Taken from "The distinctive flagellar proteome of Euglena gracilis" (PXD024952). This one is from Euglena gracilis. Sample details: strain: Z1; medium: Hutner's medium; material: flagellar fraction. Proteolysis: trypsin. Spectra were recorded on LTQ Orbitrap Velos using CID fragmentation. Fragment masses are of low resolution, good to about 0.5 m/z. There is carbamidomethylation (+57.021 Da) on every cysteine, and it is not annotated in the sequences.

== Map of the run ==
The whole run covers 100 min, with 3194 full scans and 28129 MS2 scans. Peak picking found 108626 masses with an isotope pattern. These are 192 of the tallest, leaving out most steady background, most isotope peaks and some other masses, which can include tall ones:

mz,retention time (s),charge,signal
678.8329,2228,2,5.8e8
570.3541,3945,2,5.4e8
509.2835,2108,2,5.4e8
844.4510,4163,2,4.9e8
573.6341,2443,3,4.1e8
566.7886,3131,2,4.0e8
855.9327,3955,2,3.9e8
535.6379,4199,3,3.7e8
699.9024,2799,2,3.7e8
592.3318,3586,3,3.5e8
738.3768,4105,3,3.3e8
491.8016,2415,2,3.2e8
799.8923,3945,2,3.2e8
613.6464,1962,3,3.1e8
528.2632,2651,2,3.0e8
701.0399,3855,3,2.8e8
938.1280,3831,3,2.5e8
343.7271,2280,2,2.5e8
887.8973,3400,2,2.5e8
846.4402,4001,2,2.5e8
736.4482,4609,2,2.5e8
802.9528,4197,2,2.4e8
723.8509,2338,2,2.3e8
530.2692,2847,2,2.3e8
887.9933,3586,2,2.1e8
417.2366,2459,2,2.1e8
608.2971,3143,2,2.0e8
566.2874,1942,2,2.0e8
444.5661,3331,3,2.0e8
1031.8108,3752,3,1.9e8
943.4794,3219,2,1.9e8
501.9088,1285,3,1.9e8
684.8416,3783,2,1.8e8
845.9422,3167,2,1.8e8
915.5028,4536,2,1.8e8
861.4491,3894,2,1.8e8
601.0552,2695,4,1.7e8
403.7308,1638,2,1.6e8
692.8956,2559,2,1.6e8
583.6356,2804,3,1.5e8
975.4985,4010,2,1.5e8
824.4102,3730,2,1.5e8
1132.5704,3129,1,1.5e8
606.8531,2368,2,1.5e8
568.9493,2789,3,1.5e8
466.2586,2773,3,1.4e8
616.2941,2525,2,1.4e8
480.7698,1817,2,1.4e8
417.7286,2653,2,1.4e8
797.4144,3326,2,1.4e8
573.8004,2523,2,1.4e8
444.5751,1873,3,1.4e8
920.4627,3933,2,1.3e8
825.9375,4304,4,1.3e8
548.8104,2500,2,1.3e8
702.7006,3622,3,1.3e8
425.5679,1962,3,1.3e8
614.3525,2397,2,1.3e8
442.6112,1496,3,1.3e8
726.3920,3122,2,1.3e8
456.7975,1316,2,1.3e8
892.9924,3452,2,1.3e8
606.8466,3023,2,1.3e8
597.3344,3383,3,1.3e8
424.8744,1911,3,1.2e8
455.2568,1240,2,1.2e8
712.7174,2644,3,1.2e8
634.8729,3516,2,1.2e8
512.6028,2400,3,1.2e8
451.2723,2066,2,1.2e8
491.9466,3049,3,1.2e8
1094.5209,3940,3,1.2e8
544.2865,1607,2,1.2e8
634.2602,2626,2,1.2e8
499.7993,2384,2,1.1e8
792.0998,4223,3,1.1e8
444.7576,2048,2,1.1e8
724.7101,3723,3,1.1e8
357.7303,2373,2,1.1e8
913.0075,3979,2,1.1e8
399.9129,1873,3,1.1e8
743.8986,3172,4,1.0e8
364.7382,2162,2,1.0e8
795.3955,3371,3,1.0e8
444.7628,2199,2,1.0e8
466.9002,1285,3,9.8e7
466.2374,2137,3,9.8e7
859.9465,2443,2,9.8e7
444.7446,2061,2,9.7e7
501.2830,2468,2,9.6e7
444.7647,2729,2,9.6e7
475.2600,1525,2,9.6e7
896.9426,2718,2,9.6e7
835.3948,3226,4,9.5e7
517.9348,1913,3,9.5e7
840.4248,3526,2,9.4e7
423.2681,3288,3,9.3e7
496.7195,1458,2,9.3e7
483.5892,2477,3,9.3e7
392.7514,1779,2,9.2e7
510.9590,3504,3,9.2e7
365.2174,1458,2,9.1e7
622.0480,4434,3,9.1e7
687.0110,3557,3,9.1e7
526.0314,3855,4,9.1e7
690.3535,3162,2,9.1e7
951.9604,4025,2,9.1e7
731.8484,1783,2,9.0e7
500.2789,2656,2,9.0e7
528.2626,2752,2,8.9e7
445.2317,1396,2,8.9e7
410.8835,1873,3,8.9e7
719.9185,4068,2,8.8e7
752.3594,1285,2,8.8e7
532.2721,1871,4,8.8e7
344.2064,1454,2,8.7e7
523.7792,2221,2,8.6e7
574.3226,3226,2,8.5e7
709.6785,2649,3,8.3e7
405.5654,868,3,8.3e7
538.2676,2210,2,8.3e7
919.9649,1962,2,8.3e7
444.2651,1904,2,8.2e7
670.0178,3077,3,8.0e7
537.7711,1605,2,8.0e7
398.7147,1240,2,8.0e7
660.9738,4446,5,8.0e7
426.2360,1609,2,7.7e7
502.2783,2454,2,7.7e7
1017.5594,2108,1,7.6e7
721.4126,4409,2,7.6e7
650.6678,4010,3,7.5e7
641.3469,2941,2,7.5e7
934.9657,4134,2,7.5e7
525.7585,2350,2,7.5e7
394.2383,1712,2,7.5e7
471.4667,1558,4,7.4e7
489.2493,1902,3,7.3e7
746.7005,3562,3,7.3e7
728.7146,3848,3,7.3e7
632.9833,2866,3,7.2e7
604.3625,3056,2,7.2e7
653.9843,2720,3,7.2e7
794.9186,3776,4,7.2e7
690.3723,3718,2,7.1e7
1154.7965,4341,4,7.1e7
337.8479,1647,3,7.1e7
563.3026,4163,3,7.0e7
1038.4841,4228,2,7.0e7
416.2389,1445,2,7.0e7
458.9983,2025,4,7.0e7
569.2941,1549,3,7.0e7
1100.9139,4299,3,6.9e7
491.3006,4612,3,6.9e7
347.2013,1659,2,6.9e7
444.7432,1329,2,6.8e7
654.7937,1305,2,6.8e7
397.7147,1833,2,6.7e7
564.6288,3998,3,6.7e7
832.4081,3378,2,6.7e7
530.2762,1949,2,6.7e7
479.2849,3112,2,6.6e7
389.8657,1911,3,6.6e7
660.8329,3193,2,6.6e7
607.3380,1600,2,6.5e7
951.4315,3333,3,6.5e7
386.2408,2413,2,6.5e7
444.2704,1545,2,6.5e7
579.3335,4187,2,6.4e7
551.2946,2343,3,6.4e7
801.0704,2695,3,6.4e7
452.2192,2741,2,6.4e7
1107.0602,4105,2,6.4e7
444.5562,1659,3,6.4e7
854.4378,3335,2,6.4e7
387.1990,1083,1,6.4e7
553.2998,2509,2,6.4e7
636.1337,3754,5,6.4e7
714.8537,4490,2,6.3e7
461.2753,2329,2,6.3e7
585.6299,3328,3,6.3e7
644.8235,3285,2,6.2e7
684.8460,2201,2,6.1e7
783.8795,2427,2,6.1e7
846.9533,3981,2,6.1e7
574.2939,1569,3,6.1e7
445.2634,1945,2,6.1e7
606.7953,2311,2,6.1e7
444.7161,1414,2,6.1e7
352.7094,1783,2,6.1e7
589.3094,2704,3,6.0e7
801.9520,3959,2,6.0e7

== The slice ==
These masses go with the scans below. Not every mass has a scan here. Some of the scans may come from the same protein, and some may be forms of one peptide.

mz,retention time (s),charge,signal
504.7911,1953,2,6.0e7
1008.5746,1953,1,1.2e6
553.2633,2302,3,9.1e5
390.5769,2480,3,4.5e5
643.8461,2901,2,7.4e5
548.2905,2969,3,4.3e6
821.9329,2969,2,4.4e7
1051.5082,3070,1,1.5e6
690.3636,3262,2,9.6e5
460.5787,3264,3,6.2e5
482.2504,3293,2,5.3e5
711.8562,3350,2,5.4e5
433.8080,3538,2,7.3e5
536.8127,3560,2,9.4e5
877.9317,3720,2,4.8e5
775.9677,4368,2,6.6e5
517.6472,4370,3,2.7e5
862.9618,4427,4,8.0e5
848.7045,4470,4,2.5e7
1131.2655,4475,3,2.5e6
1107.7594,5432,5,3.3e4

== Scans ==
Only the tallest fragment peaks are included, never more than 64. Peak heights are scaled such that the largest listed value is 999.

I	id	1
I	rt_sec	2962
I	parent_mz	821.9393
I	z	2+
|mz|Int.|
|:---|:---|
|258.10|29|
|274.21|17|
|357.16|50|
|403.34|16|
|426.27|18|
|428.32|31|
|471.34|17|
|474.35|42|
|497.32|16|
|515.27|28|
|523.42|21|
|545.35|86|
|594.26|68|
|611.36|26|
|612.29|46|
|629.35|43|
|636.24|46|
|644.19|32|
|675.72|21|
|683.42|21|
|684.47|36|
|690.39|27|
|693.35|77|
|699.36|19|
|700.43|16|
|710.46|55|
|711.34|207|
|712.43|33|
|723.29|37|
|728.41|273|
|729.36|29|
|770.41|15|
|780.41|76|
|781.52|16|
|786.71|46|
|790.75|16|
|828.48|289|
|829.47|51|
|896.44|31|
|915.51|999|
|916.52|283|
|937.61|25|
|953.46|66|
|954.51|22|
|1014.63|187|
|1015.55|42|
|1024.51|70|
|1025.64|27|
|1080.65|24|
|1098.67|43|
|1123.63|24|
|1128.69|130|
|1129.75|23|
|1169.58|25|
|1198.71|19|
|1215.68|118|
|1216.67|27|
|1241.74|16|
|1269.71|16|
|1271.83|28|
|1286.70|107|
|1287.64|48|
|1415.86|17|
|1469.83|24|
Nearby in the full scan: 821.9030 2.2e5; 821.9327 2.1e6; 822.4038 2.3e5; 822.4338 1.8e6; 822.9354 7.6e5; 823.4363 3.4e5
Peak assignments: {"258.10": "b2", "274.21": "y2", "357.16": "b3", "403.34": "y3", "428.32": "b4", "474.35": "y4", "497.32": "b5-H2O", "515.27": "b5", "545.35": "y5", "611.36": "b6-H2O", "612.29": "b6-NH3", "629.35": "b6", "693.35": "y14 2+", "710.46": "b7-H2O", "711.34": "b7-NH3", "712.43": "b7-NH3 M+1", "728.41": "b7", "729.36": "b7 M+1", "828.48": "y8", "829.47": "y8 M+1", "915.51": "y9", "916.52": "y9 M+1", "1014.63": "y10", "1015.55": "y10 M+1", "1080.65": "b11-H2O", "1098.67": "b11", "1128.69": "y11", "1129.75": "y11 M+1", "1169.58": "b12", "1215.68": "y12", "1216.67": "y12 M+1", "1269.71": "y13-NH3", "1286.70": "y13", "1287.64": "y13 M+1"}
Match: AWVASNVSPSVAAEVR, probability 99%

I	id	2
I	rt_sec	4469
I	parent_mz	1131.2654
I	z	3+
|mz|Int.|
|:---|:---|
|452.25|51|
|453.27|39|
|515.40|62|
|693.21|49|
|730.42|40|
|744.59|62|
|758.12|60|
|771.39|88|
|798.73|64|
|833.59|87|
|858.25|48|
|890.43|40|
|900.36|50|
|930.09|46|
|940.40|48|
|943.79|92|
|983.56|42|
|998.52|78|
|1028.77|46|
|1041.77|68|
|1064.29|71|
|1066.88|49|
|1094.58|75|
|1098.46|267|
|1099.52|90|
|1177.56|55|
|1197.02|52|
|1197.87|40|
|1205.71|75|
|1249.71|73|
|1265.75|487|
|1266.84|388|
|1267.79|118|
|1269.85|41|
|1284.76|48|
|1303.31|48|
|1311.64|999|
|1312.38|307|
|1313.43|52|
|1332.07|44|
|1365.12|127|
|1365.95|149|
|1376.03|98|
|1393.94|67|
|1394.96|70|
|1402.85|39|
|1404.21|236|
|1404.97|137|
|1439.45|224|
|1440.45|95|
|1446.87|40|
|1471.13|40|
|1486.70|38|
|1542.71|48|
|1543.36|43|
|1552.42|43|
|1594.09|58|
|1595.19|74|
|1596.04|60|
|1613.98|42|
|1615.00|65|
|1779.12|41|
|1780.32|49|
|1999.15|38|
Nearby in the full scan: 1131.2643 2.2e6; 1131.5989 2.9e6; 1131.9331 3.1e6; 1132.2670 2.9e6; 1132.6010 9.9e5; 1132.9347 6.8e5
Peak assignments: {"452.25": "y4", "515.40": "b5", "758.12": "b15 2+", "771.39": "b8", "943.79": "b20 2+", "983.56": "b10", "1098.46": "y21 2+", "1265.75": "y11", "1266.84": "y11 M+1", "1311.64": "y25 2+", "1365.12": "b27 2+", "1393.94": "y12", "1404.21": "y27 2+", "1439.45": "y28 2+", "1613.98": "b16", "1779.12": "y17", "1780.32": "y17 M+1", "1999.15": "b21"}
Match: NSAELAGKPDVDGFLVGGASLKPEFLDIVAAYK, probability 90%

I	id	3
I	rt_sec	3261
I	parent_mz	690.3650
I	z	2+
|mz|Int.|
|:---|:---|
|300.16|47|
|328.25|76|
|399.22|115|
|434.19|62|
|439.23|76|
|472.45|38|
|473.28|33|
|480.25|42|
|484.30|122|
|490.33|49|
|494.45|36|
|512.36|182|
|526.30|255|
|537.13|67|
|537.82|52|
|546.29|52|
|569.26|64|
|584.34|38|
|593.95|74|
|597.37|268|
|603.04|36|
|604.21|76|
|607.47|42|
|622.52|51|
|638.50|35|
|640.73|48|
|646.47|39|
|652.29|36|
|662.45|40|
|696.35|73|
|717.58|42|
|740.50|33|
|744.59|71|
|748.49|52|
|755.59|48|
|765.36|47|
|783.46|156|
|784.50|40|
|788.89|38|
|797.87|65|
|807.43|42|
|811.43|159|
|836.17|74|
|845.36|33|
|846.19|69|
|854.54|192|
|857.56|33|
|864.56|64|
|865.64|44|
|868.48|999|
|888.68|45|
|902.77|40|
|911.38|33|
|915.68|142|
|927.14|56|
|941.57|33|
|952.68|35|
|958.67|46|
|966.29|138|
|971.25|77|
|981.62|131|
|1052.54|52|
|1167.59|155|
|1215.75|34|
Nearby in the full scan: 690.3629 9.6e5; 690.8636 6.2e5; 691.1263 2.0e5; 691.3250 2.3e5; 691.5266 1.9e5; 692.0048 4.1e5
Peak assignments: {"300.16": "a3", "328.25": "b3", "399.22": "b4", "439.23": "y3", "484.30": "a5", "494.45": "b5-H2O", "512.36": "b5", "526.30": "y4", "584.34": "y11 2+", "597.37": "y5", "696.35": "y6", "765.36": "b8-H2O", "783.46": "b8", "784.50": "b8 M+1", "811.43": "y7", "854.54": "b9", "868.48": "y8", "941.57": "b10", "981.62": "y9", "1052.54": "y10", "1167.59": "y11"}
Match: VLDALGDVASTYR, probability 99%

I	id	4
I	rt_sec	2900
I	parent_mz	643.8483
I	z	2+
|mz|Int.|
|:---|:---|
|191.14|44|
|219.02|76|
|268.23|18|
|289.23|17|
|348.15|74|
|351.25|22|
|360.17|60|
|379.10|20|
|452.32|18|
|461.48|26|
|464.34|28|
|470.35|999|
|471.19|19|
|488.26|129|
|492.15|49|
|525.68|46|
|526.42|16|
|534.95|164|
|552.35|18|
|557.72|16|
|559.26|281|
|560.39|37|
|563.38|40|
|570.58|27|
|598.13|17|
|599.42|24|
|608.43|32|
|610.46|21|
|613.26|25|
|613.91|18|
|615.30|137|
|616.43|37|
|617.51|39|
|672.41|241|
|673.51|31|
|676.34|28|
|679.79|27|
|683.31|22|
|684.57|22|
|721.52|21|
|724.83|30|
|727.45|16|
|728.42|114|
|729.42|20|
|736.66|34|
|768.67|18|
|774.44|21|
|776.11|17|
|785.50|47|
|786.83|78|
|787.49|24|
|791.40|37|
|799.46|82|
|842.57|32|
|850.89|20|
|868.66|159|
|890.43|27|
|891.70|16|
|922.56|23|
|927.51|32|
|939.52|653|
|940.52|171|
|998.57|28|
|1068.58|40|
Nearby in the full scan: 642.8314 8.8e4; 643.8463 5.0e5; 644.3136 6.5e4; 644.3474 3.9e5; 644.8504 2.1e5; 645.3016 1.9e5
Peak assignments: {"191.14": "a2", "219.02": "b2", "348.15": "b3", "360.17": "y3", "470.35": "y9 2+ or y4-H2O", "488.26": "y4", "534.95": "y10 2+", "559.26": "y5", "560.39": "y5 M+1", "608.43": "y11 2+", "615.30": "b6", "616.43": "b6 M+1", "672.41": "y6", "673.51": "y6 M+1", "728.42": "b7", "729.42": "b7 M+1", "785.50": "y7", "799.46": "b8", "842.57": "y8", "922.56": "y9-NH3", "927.51": "b9", "939.52": "y9", "940.52": "y9 M+1", "998.57": "b10", "1068.58": "y10"}
Match: AFEPGLLAQANR, probability 99%

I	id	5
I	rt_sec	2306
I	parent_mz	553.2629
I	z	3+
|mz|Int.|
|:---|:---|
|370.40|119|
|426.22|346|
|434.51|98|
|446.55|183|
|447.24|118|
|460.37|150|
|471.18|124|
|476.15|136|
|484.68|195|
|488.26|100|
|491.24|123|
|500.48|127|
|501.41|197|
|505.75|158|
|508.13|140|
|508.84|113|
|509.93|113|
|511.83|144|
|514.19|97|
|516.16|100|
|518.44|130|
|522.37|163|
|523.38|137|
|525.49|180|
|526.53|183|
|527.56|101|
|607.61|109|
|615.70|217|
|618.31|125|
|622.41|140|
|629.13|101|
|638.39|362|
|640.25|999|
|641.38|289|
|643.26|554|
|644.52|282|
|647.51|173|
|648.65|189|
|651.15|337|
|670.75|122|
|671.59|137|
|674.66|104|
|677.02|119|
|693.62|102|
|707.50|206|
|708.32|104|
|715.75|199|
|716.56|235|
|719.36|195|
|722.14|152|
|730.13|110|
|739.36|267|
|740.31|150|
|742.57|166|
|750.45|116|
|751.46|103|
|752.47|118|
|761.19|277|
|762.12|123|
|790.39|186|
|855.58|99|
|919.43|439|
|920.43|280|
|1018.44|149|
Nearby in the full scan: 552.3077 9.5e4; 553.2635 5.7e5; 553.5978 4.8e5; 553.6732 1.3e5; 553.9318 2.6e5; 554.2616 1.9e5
Peak assignments: {"426.22": "y3", "460.37": "b8 2+", "471.18": "b4", "509.93": "b9 2+", "640.25": "y5", "641.38": "y5 M+1", "643.26": "b6", "651.15": "y11 2+", "739.36": "y6", "740.31": "y6 M+1", "742.57": "b13 2+", "790.39": "b7", "919.43": "b8", "920.43": "b8 M+1", "1018.44": "b9"}
Match: HGYIGDFEVVDNHR, probability 99%

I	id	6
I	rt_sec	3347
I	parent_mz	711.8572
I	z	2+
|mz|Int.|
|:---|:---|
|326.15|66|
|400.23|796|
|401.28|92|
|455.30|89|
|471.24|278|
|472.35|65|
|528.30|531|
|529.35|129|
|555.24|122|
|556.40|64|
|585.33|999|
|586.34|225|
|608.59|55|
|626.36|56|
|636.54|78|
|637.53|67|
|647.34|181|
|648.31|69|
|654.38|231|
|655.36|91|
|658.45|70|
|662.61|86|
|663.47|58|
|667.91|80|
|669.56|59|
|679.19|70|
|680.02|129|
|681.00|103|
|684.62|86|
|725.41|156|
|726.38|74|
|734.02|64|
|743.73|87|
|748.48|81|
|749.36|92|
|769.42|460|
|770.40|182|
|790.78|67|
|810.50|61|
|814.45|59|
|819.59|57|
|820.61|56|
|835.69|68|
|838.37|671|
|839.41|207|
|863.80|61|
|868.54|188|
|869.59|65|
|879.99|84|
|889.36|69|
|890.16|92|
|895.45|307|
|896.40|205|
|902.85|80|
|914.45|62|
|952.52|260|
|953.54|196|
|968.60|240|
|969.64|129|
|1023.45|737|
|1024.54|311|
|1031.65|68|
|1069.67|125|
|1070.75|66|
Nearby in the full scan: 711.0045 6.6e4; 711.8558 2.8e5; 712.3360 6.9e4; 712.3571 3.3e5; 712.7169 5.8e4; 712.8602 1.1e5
Peak assignments: {"400.23": "y3", "401.28": "y3 M+1", "471.24": "y4", "472.35": "y4 M+1", "528.30": "y5", "529.35": "y5 M+1", "555.24": "b4", "585.33": "y6", "586.34": "y6 M+1", "626.36": "a5", "654.38": "b5 or y12 2+", "725.41": "b6", "726.38": "b6 M+1", "769.42": "y8", "770.40": "y8 M+1", "810.50": "a7", "838.37": "b7", "839.41": "b7 M+1", "868.54": "y9", "869.59": "y9 M+1", "895.45": "b8", "896.40": "b8 M+1", "952.52": "b9", "953.54": "b9 M+1", "1023.45": "b10", "1024.54": "b10 M+1", "1031.65": "y10"}
Match: DFEYVALGGAPQR, probability 99%

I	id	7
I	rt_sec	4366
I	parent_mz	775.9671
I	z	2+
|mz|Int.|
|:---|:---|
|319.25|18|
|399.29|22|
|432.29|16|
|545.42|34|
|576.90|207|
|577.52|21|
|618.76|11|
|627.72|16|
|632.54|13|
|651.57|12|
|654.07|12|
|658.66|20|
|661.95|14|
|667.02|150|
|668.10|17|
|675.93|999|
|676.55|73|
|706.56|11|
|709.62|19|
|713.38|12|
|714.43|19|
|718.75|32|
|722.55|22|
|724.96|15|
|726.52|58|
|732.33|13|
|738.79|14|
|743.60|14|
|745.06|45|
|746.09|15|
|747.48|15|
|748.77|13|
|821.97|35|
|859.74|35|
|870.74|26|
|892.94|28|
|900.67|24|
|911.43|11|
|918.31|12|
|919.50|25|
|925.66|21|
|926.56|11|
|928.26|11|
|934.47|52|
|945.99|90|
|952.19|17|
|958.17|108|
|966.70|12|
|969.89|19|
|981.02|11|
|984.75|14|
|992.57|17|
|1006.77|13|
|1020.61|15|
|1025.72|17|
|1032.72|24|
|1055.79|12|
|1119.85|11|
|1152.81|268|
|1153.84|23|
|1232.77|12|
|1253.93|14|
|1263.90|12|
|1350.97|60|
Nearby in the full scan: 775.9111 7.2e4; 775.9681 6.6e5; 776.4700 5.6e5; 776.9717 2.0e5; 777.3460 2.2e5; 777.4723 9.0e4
Peak assignments: {"399.29": "b4", "545.42": "y5", "576.90": "y11 2+", "667.02": "y13-H2O 2+", "675.93": "y13 2+", "726.52": "y14 2+", "870.74": "y8", "1152.81": "y11", "1153.84": "y11 M+1", "1350.97": "y13"}
Match: VTPTPGQVLILLSGR, probability 98%

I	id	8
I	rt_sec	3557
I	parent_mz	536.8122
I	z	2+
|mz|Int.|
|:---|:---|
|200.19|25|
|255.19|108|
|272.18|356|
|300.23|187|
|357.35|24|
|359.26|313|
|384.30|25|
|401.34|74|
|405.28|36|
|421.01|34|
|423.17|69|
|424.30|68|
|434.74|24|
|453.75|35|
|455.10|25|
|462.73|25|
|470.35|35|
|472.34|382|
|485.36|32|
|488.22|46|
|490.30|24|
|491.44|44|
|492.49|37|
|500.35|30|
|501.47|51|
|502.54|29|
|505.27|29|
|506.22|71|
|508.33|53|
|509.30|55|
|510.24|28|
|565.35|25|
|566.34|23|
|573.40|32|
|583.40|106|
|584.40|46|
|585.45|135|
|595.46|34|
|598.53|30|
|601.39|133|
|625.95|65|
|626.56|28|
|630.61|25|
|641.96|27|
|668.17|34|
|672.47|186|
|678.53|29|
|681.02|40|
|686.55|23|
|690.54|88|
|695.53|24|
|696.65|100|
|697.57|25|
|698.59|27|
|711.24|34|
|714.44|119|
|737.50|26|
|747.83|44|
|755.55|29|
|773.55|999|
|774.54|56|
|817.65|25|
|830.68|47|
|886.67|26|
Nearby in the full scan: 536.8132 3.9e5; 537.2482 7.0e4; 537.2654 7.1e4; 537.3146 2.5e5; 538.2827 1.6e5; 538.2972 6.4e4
Peak assignments: {"272.18": "a2", "300.23": "b2", "359.26": "y3", "401.34": "b3", "470.35": "b4-H2O", "472.34": "y4", "488.22": "b4", "573.40": "a5", "583.40": "b5-H2O", "584.40": "b5-H2O M+1", "585.45": "y5", "601.39": "b5", "672.47": "y6", "714.44": "b6", "755.55": "y7-H2O", "773.55": "y7", "774.54": "y7 M+1", "886.67": "y8"}
Match: WITSLLPSR, probability 99%

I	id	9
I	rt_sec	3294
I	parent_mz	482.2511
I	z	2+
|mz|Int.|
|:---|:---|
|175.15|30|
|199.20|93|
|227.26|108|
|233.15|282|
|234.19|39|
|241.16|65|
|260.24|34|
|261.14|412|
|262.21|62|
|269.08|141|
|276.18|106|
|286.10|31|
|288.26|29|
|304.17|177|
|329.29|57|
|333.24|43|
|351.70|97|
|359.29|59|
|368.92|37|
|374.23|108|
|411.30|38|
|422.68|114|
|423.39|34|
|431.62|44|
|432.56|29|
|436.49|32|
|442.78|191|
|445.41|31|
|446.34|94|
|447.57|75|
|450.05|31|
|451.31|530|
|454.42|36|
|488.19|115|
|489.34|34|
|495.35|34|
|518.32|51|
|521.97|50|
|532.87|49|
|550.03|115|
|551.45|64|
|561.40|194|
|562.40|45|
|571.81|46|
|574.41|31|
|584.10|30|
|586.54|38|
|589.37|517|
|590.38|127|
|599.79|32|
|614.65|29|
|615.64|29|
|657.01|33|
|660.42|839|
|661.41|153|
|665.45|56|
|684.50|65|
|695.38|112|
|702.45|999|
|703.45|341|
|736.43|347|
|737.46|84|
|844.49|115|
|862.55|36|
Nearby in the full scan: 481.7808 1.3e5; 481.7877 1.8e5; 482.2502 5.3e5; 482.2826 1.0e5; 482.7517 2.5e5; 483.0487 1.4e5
Peak assignments: -
Match: no reliable match

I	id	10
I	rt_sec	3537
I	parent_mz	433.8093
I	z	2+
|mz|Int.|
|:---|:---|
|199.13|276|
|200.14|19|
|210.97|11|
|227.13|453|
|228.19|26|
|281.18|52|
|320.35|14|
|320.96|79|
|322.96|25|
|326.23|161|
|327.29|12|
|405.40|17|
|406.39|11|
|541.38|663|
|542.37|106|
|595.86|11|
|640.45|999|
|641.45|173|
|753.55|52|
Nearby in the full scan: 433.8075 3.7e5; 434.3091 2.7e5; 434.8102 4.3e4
Peak assignments: {"199.13": "a2", "227.13": "b2", "320.96": "y6 2+", "326.23": "b3", "541.38": "y5", "542.37": "y5 M+1", "640.45": "y6", "641.45": "y6 M+1", "753.55": "y7"}
Match: LLVPLLAK, probability 90%

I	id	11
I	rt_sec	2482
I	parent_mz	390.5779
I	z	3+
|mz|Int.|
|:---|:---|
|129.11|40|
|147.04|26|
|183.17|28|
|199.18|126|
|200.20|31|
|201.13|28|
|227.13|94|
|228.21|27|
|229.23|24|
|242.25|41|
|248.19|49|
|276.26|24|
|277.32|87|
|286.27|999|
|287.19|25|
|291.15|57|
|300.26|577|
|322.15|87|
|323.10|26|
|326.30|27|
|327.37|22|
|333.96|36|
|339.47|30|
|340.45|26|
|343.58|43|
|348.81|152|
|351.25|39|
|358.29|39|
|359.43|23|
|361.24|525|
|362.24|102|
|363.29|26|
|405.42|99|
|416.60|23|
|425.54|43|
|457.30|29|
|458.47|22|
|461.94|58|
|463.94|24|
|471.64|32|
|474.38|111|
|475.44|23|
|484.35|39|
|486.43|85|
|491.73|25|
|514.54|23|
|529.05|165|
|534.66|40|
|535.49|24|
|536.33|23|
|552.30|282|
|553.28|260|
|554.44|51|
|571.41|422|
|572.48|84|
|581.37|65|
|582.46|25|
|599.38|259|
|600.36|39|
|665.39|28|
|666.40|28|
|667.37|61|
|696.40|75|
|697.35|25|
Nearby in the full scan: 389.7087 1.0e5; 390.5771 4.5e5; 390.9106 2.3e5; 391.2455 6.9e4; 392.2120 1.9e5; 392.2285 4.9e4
Peak assignments: {"129.11": "y1-H2O", "147.04": "y1", "242.25": "b2", "248.19": "y2", "277.32": "y5-H2O 2+", "286.27": "y5 2+", "300.26": "b5 2+", "348.81": "b6 2+", "361.24": "y3", "362.24": "y3 M+1", "405.42": "b7 2+", "474.38": "y4", "475.44": "y4 M+1", "484.35": "b4", "529.05": "y9 2+", "571.41": "y5", "572.48": "y5 M+1", "599.38": "b5", "600.36": "b5 M+1", "696.40": "b6", "697.35": "b6 M+1"}
Match: LKELDPLLTK, probability 99%

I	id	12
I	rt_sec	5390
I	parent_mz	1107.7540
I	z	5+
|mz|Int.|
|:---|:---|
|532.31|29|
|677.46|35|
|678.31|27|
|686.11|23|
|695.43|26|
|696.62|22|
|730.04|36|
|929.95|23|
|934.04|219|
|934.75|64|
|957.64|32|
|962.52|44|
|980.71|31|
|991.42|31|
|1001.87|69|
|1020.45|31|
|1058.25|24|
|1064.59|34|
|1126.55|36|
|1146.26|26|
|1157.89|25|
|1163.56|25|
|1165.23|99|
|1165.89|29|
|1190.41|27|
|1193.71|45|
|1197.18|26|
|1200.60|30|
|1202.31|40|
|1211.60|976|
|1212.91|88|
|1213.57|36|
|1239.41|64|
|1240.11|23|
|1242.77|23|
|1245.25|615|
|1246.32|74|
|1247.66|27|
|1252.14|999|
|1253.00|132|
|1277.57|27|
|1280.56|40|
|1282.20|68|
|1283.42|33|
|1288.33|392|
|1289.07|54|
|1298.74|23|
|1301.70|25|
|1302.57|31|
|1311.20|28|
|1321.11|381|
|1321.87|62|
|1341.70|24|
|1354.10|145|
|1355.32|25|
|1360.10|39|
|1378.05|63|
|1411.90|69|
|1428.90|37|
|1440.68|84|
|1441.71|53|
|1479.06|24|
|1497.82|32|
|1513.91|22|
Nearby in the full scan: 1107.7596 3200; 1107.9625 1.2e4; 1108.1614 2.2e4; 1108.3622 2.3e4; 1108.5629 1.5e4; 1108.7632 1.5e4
Peak assignments: -
Match: none found

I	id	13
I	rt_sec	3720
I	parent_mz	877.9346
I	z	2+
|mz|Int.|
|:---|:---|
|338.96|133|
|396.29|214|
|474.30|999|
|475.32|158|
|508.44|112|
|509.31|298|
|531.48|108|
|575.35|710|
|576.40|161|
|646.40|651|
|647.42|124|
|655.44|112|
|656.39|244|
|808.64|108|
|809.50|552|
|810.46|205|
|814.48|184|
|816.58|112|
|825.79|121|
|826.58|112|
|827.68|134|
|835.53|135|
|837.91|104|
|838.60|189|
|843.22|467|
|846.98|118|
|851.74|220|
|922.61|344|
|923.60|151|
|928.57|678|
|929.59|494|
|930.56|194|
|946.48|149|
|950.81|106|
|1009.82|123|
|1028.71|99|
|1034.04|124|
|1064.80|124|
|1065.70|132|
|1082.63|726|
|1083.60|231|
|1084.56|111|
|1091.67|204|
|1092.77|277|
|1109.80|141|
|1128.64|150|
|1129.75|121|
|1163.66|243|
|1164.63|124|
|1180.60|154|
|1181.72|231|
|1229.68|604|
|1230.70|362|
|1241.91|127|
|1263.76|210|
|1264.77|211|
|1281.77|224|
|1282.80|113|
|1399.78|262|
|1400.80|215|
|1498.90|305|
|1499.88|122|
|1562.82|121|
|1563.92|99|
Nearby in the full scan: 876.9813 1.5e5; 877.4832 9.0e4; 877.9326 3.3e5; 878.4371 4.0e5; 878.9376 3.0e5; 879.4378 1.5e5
Peak assignments: {"396.29": "b4-NH3", "474.30": "y4", "475.32": "y4 M+1", "508.44": "b5-H2O", "509.31": "b5-NH3", "575.35": "y5", "576.40": "y5 M+1", "646.40": "y6", "647.42": "y6 M+1", "655.44": "b6-H2O", "656.39": "b6-NH3", "809.50": "y7", "810.46": "y7 M+1", "922.61": "y8", "923.60": "y8 M+1", "928.57": "b8-H2O", "929.59": "b8-H2O M+1", "946.48": "b8", "1082.63": "y9", "1083.60": "y9 M+1", "1091.67": "b9-H2O", "1109.80": "b9", "1163.66": "b10-NH3", "1164.63": "b10-NH3 M+1", "1180.60": "b10", "1229.68": "y10", "1230.70": "y10 M+1", "1263.76": "b11-H2O", "1264.77": "b11-NH3", "1281.77": "b11", "1282.80": "b11 M+1", "1399.78": "y12", "1400.80": "y12 M+1", "1498.90": "y13", "1499.88": "y13 M+1", "1562.82": "b14-H2O", "1563.92": "b14-H2O M+1"}
Match: QQVGLFCLYATPSDR, probability 99%

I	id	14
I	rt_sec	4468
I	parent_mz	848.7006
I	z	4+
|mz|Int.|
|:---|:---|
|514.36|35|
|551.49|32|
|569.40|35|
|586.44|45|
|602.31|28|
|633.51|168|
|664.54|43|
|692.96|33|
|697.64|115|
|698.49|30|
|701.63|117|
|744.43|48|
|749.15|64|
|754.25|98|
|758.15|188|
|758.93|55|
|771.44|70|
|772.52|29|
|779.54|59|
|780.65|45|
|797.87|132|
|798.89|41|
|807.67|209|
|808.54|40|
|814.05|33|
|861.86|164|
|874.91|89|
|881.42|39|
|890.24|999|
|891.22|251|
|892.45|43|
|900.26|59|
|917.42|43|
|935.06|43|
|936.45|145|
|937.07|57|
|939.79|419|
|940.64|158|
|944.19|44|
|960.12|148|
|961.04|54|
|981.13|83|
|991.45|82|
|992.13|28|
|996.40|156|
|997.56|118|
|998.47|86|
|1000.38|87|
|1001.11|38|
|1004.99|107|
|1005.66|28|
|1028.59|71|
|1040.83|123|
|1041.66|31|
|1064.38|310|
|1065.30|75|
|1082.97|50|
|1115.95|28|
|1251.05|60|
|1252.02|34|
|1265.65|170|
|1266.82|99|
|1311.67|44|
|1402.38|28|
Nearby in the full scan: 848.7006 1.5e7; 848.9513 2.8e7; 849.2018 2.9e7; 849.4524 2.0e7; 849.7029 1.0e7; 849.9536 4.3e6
The same neutral mass as scan 2, at another charge and at about the same time. Shared peaks include scan 2's b8, b15 2+ and y11.
Peak assignments: {"551.49": "y5", "586.44": "b6", "633.51": "y11 2+", "697.64": "y12 2+", "701.63": "b14 2+", "754.25": "y13 2+ or b8-NH3", "758.15": "b15 2+", "771.44": "b8", "772.52": "b8 M+1", "779.54": "y7", "807.67": "b16 2+", "861.86": "y16 2+", "890.24": "y17 2+", "936.45": "y27 3+", "939.79": "y18 2+", "960.12": "y28 3+", "981.13": "b29 3+", "996.40": "y19 2+", "1000.38": "b21 2+", "1040.83": "y30 3+", "1064.38": "b22 2+ or y31 3+", "1265.65": "y11", "1266.82": "y11 M+1"}
Match: NSAELAGKPDVDGFLVGGASLKPEFLDIVAAYK, probability 99%

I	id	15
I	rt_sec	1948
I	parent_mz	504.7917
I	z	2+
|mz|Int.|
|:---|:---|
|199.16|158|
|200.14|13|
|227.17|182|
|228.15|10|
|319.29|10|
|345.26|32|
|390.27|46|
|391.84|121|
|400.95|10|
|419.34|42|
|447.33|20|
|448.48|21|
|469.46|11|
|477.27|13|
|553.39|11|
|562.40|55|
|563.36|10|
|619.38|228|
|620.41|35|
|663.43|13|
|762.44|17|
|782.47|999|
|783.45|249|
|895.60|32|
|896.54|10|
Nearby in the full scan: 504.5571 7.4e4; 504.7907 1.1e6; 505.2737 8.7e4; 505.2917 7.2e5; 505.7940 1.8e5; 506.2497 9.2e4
Peak assignments: {"199.16": "a2", "227.17": "b2", "319.29": "y3", "390.27": "b3", "391.84": "y8 2+", "419.34": "a4", "447.33": "b4", "448.48": "y9 2+", "562.40": "y6", "619.38": "y7", "620.41": "y7 M+1", "782.47": "y8", "783.45": "y8 M+1", "895.60": "y9", "896.54": "y9 M+1"}
Match: ILYGGSVTAK, probability 99%

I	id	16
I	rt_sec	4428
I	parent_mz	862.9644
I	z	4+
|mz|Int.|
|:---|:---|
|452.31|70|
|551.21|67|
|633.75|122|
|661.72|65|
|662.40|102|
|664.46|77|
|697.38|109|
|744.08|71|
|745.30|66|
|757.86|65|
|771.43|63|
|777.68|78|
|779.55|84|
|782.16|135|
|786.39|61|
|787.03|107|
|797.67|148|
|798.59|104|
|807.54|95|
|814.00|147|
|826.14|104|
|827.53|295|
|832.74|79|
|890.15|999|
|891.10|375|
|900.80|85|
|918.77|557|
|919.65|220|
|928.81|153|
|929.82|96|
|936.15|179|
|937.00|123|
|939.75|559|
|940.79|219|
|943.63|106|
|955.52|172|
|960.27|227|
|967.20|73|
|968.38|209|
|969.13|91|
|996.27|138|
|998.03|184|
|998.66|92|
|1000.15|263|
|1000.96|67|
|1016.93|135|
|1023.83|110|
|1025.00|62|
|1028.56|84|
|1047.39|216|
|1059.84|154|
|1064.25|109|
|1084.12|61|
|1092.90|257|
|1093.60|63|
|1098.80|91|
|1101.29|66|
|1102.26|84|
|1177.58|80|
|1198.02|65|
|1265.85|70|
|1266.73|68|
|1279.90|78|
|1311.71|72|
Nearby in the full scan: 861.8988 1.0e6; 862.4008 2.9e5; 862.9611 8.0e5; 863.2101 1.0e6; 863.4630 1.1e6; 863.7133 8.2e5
Peak assignments: -
Match: no confident match

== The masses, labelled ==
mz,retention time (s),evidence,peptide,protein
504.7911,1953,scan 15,ILYGGSVTAK,Triosephosphate isomerase (Q6VEG6)
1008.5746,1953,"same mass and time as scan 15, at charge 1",ILYGGSVTAK,Triosephosphate isomerase (Q6VEG6)
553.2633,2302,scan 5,HGYIGDFEVVDNHR,40S small subunit ribosomal protein uS8 (A0A7L5NWM3)
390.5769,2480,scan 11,LKELDPLLTK,60S large subunit ribosomal protein eL6 (A0A7L5NZW5)
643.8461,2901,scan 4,AFEPGLLAQANR,chlI
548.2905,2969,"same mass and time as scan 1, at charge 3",AWVASNVSPSVAAEVR,Triosephosphate isomerase (Q6VEG6)
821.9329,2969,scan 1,AWVASNVSPSVAAEVR,Triosephosphate isomerase (Q6VEG6)
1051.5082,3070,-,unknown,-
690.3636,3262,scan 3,VLDALGDVASTYR,LDP2
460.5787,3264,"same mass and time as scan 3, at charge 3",VLDALGDVASTYR,LDP2
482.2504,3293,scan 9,unknown,-
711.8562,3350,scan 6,DFEYVALGGAPQR,LDP2
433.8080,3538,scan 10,LLVPLLAK,LDP2
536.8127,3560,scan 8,WITSLLPSR,40S small subunit ribosomal protein uS8 (A0A7L5NWM3)
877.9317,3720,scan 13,QQVGLFCLYATPSDR,LDP2
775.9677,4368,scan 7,VTPTPGQVLILLSGR,60S large subunit ribosomal protein eL6 (A0A7L5NZW5)
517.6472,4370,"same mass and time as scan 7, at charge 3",VTPTPGQVLILLSGR,60S large subunit ribosomal protein eL6 (A0A7L5NZW5)
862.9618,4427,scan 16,unknown,-
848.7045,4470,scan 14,NSAELAGKPDVDGFLVGGASLKPEFLDIVAAYK,Triosephosphate isomerase (Q6VEG6)
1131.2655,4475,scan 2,NSAELAGKPDVDGFLVGGASLKPEFLDIVAAYK,Triosephosphate isomerase (Q6VEG6)
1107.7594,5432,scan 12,unknown,-

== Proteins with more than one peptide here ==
- Scans 1, 2, 14 and 15: 3 peptides of Triosephosphate isomerase (Q6VEG6, Euglena gracilis). These scans cover residues 195-253 of its 255 residues.
- Scans 3, 6, 10 and 13: 4 peptides of Beta-1,3-glucan phosphorylase (LDP2, A0A8D5B407, Euglena gracilis). These scans cover residues 257-271, 648-655, 750-762 and 1087-1099 of its 1172 residues.
- Scans 5 and 8: 2 peptides of 40S small subunit ribosomal protein uS8 (A0A7L5NWM3, Euglena gracilis). These scans cover residues 44-57 and 89-97 of its 130 residues.
- Scans 7 and 11: 2 peptides of 60S large subunit ribosomal protein eL6 (A0A7L5NZW5, Euglena gracilis). These scans cover residues 10-24 and 167-176 of its 195 residues.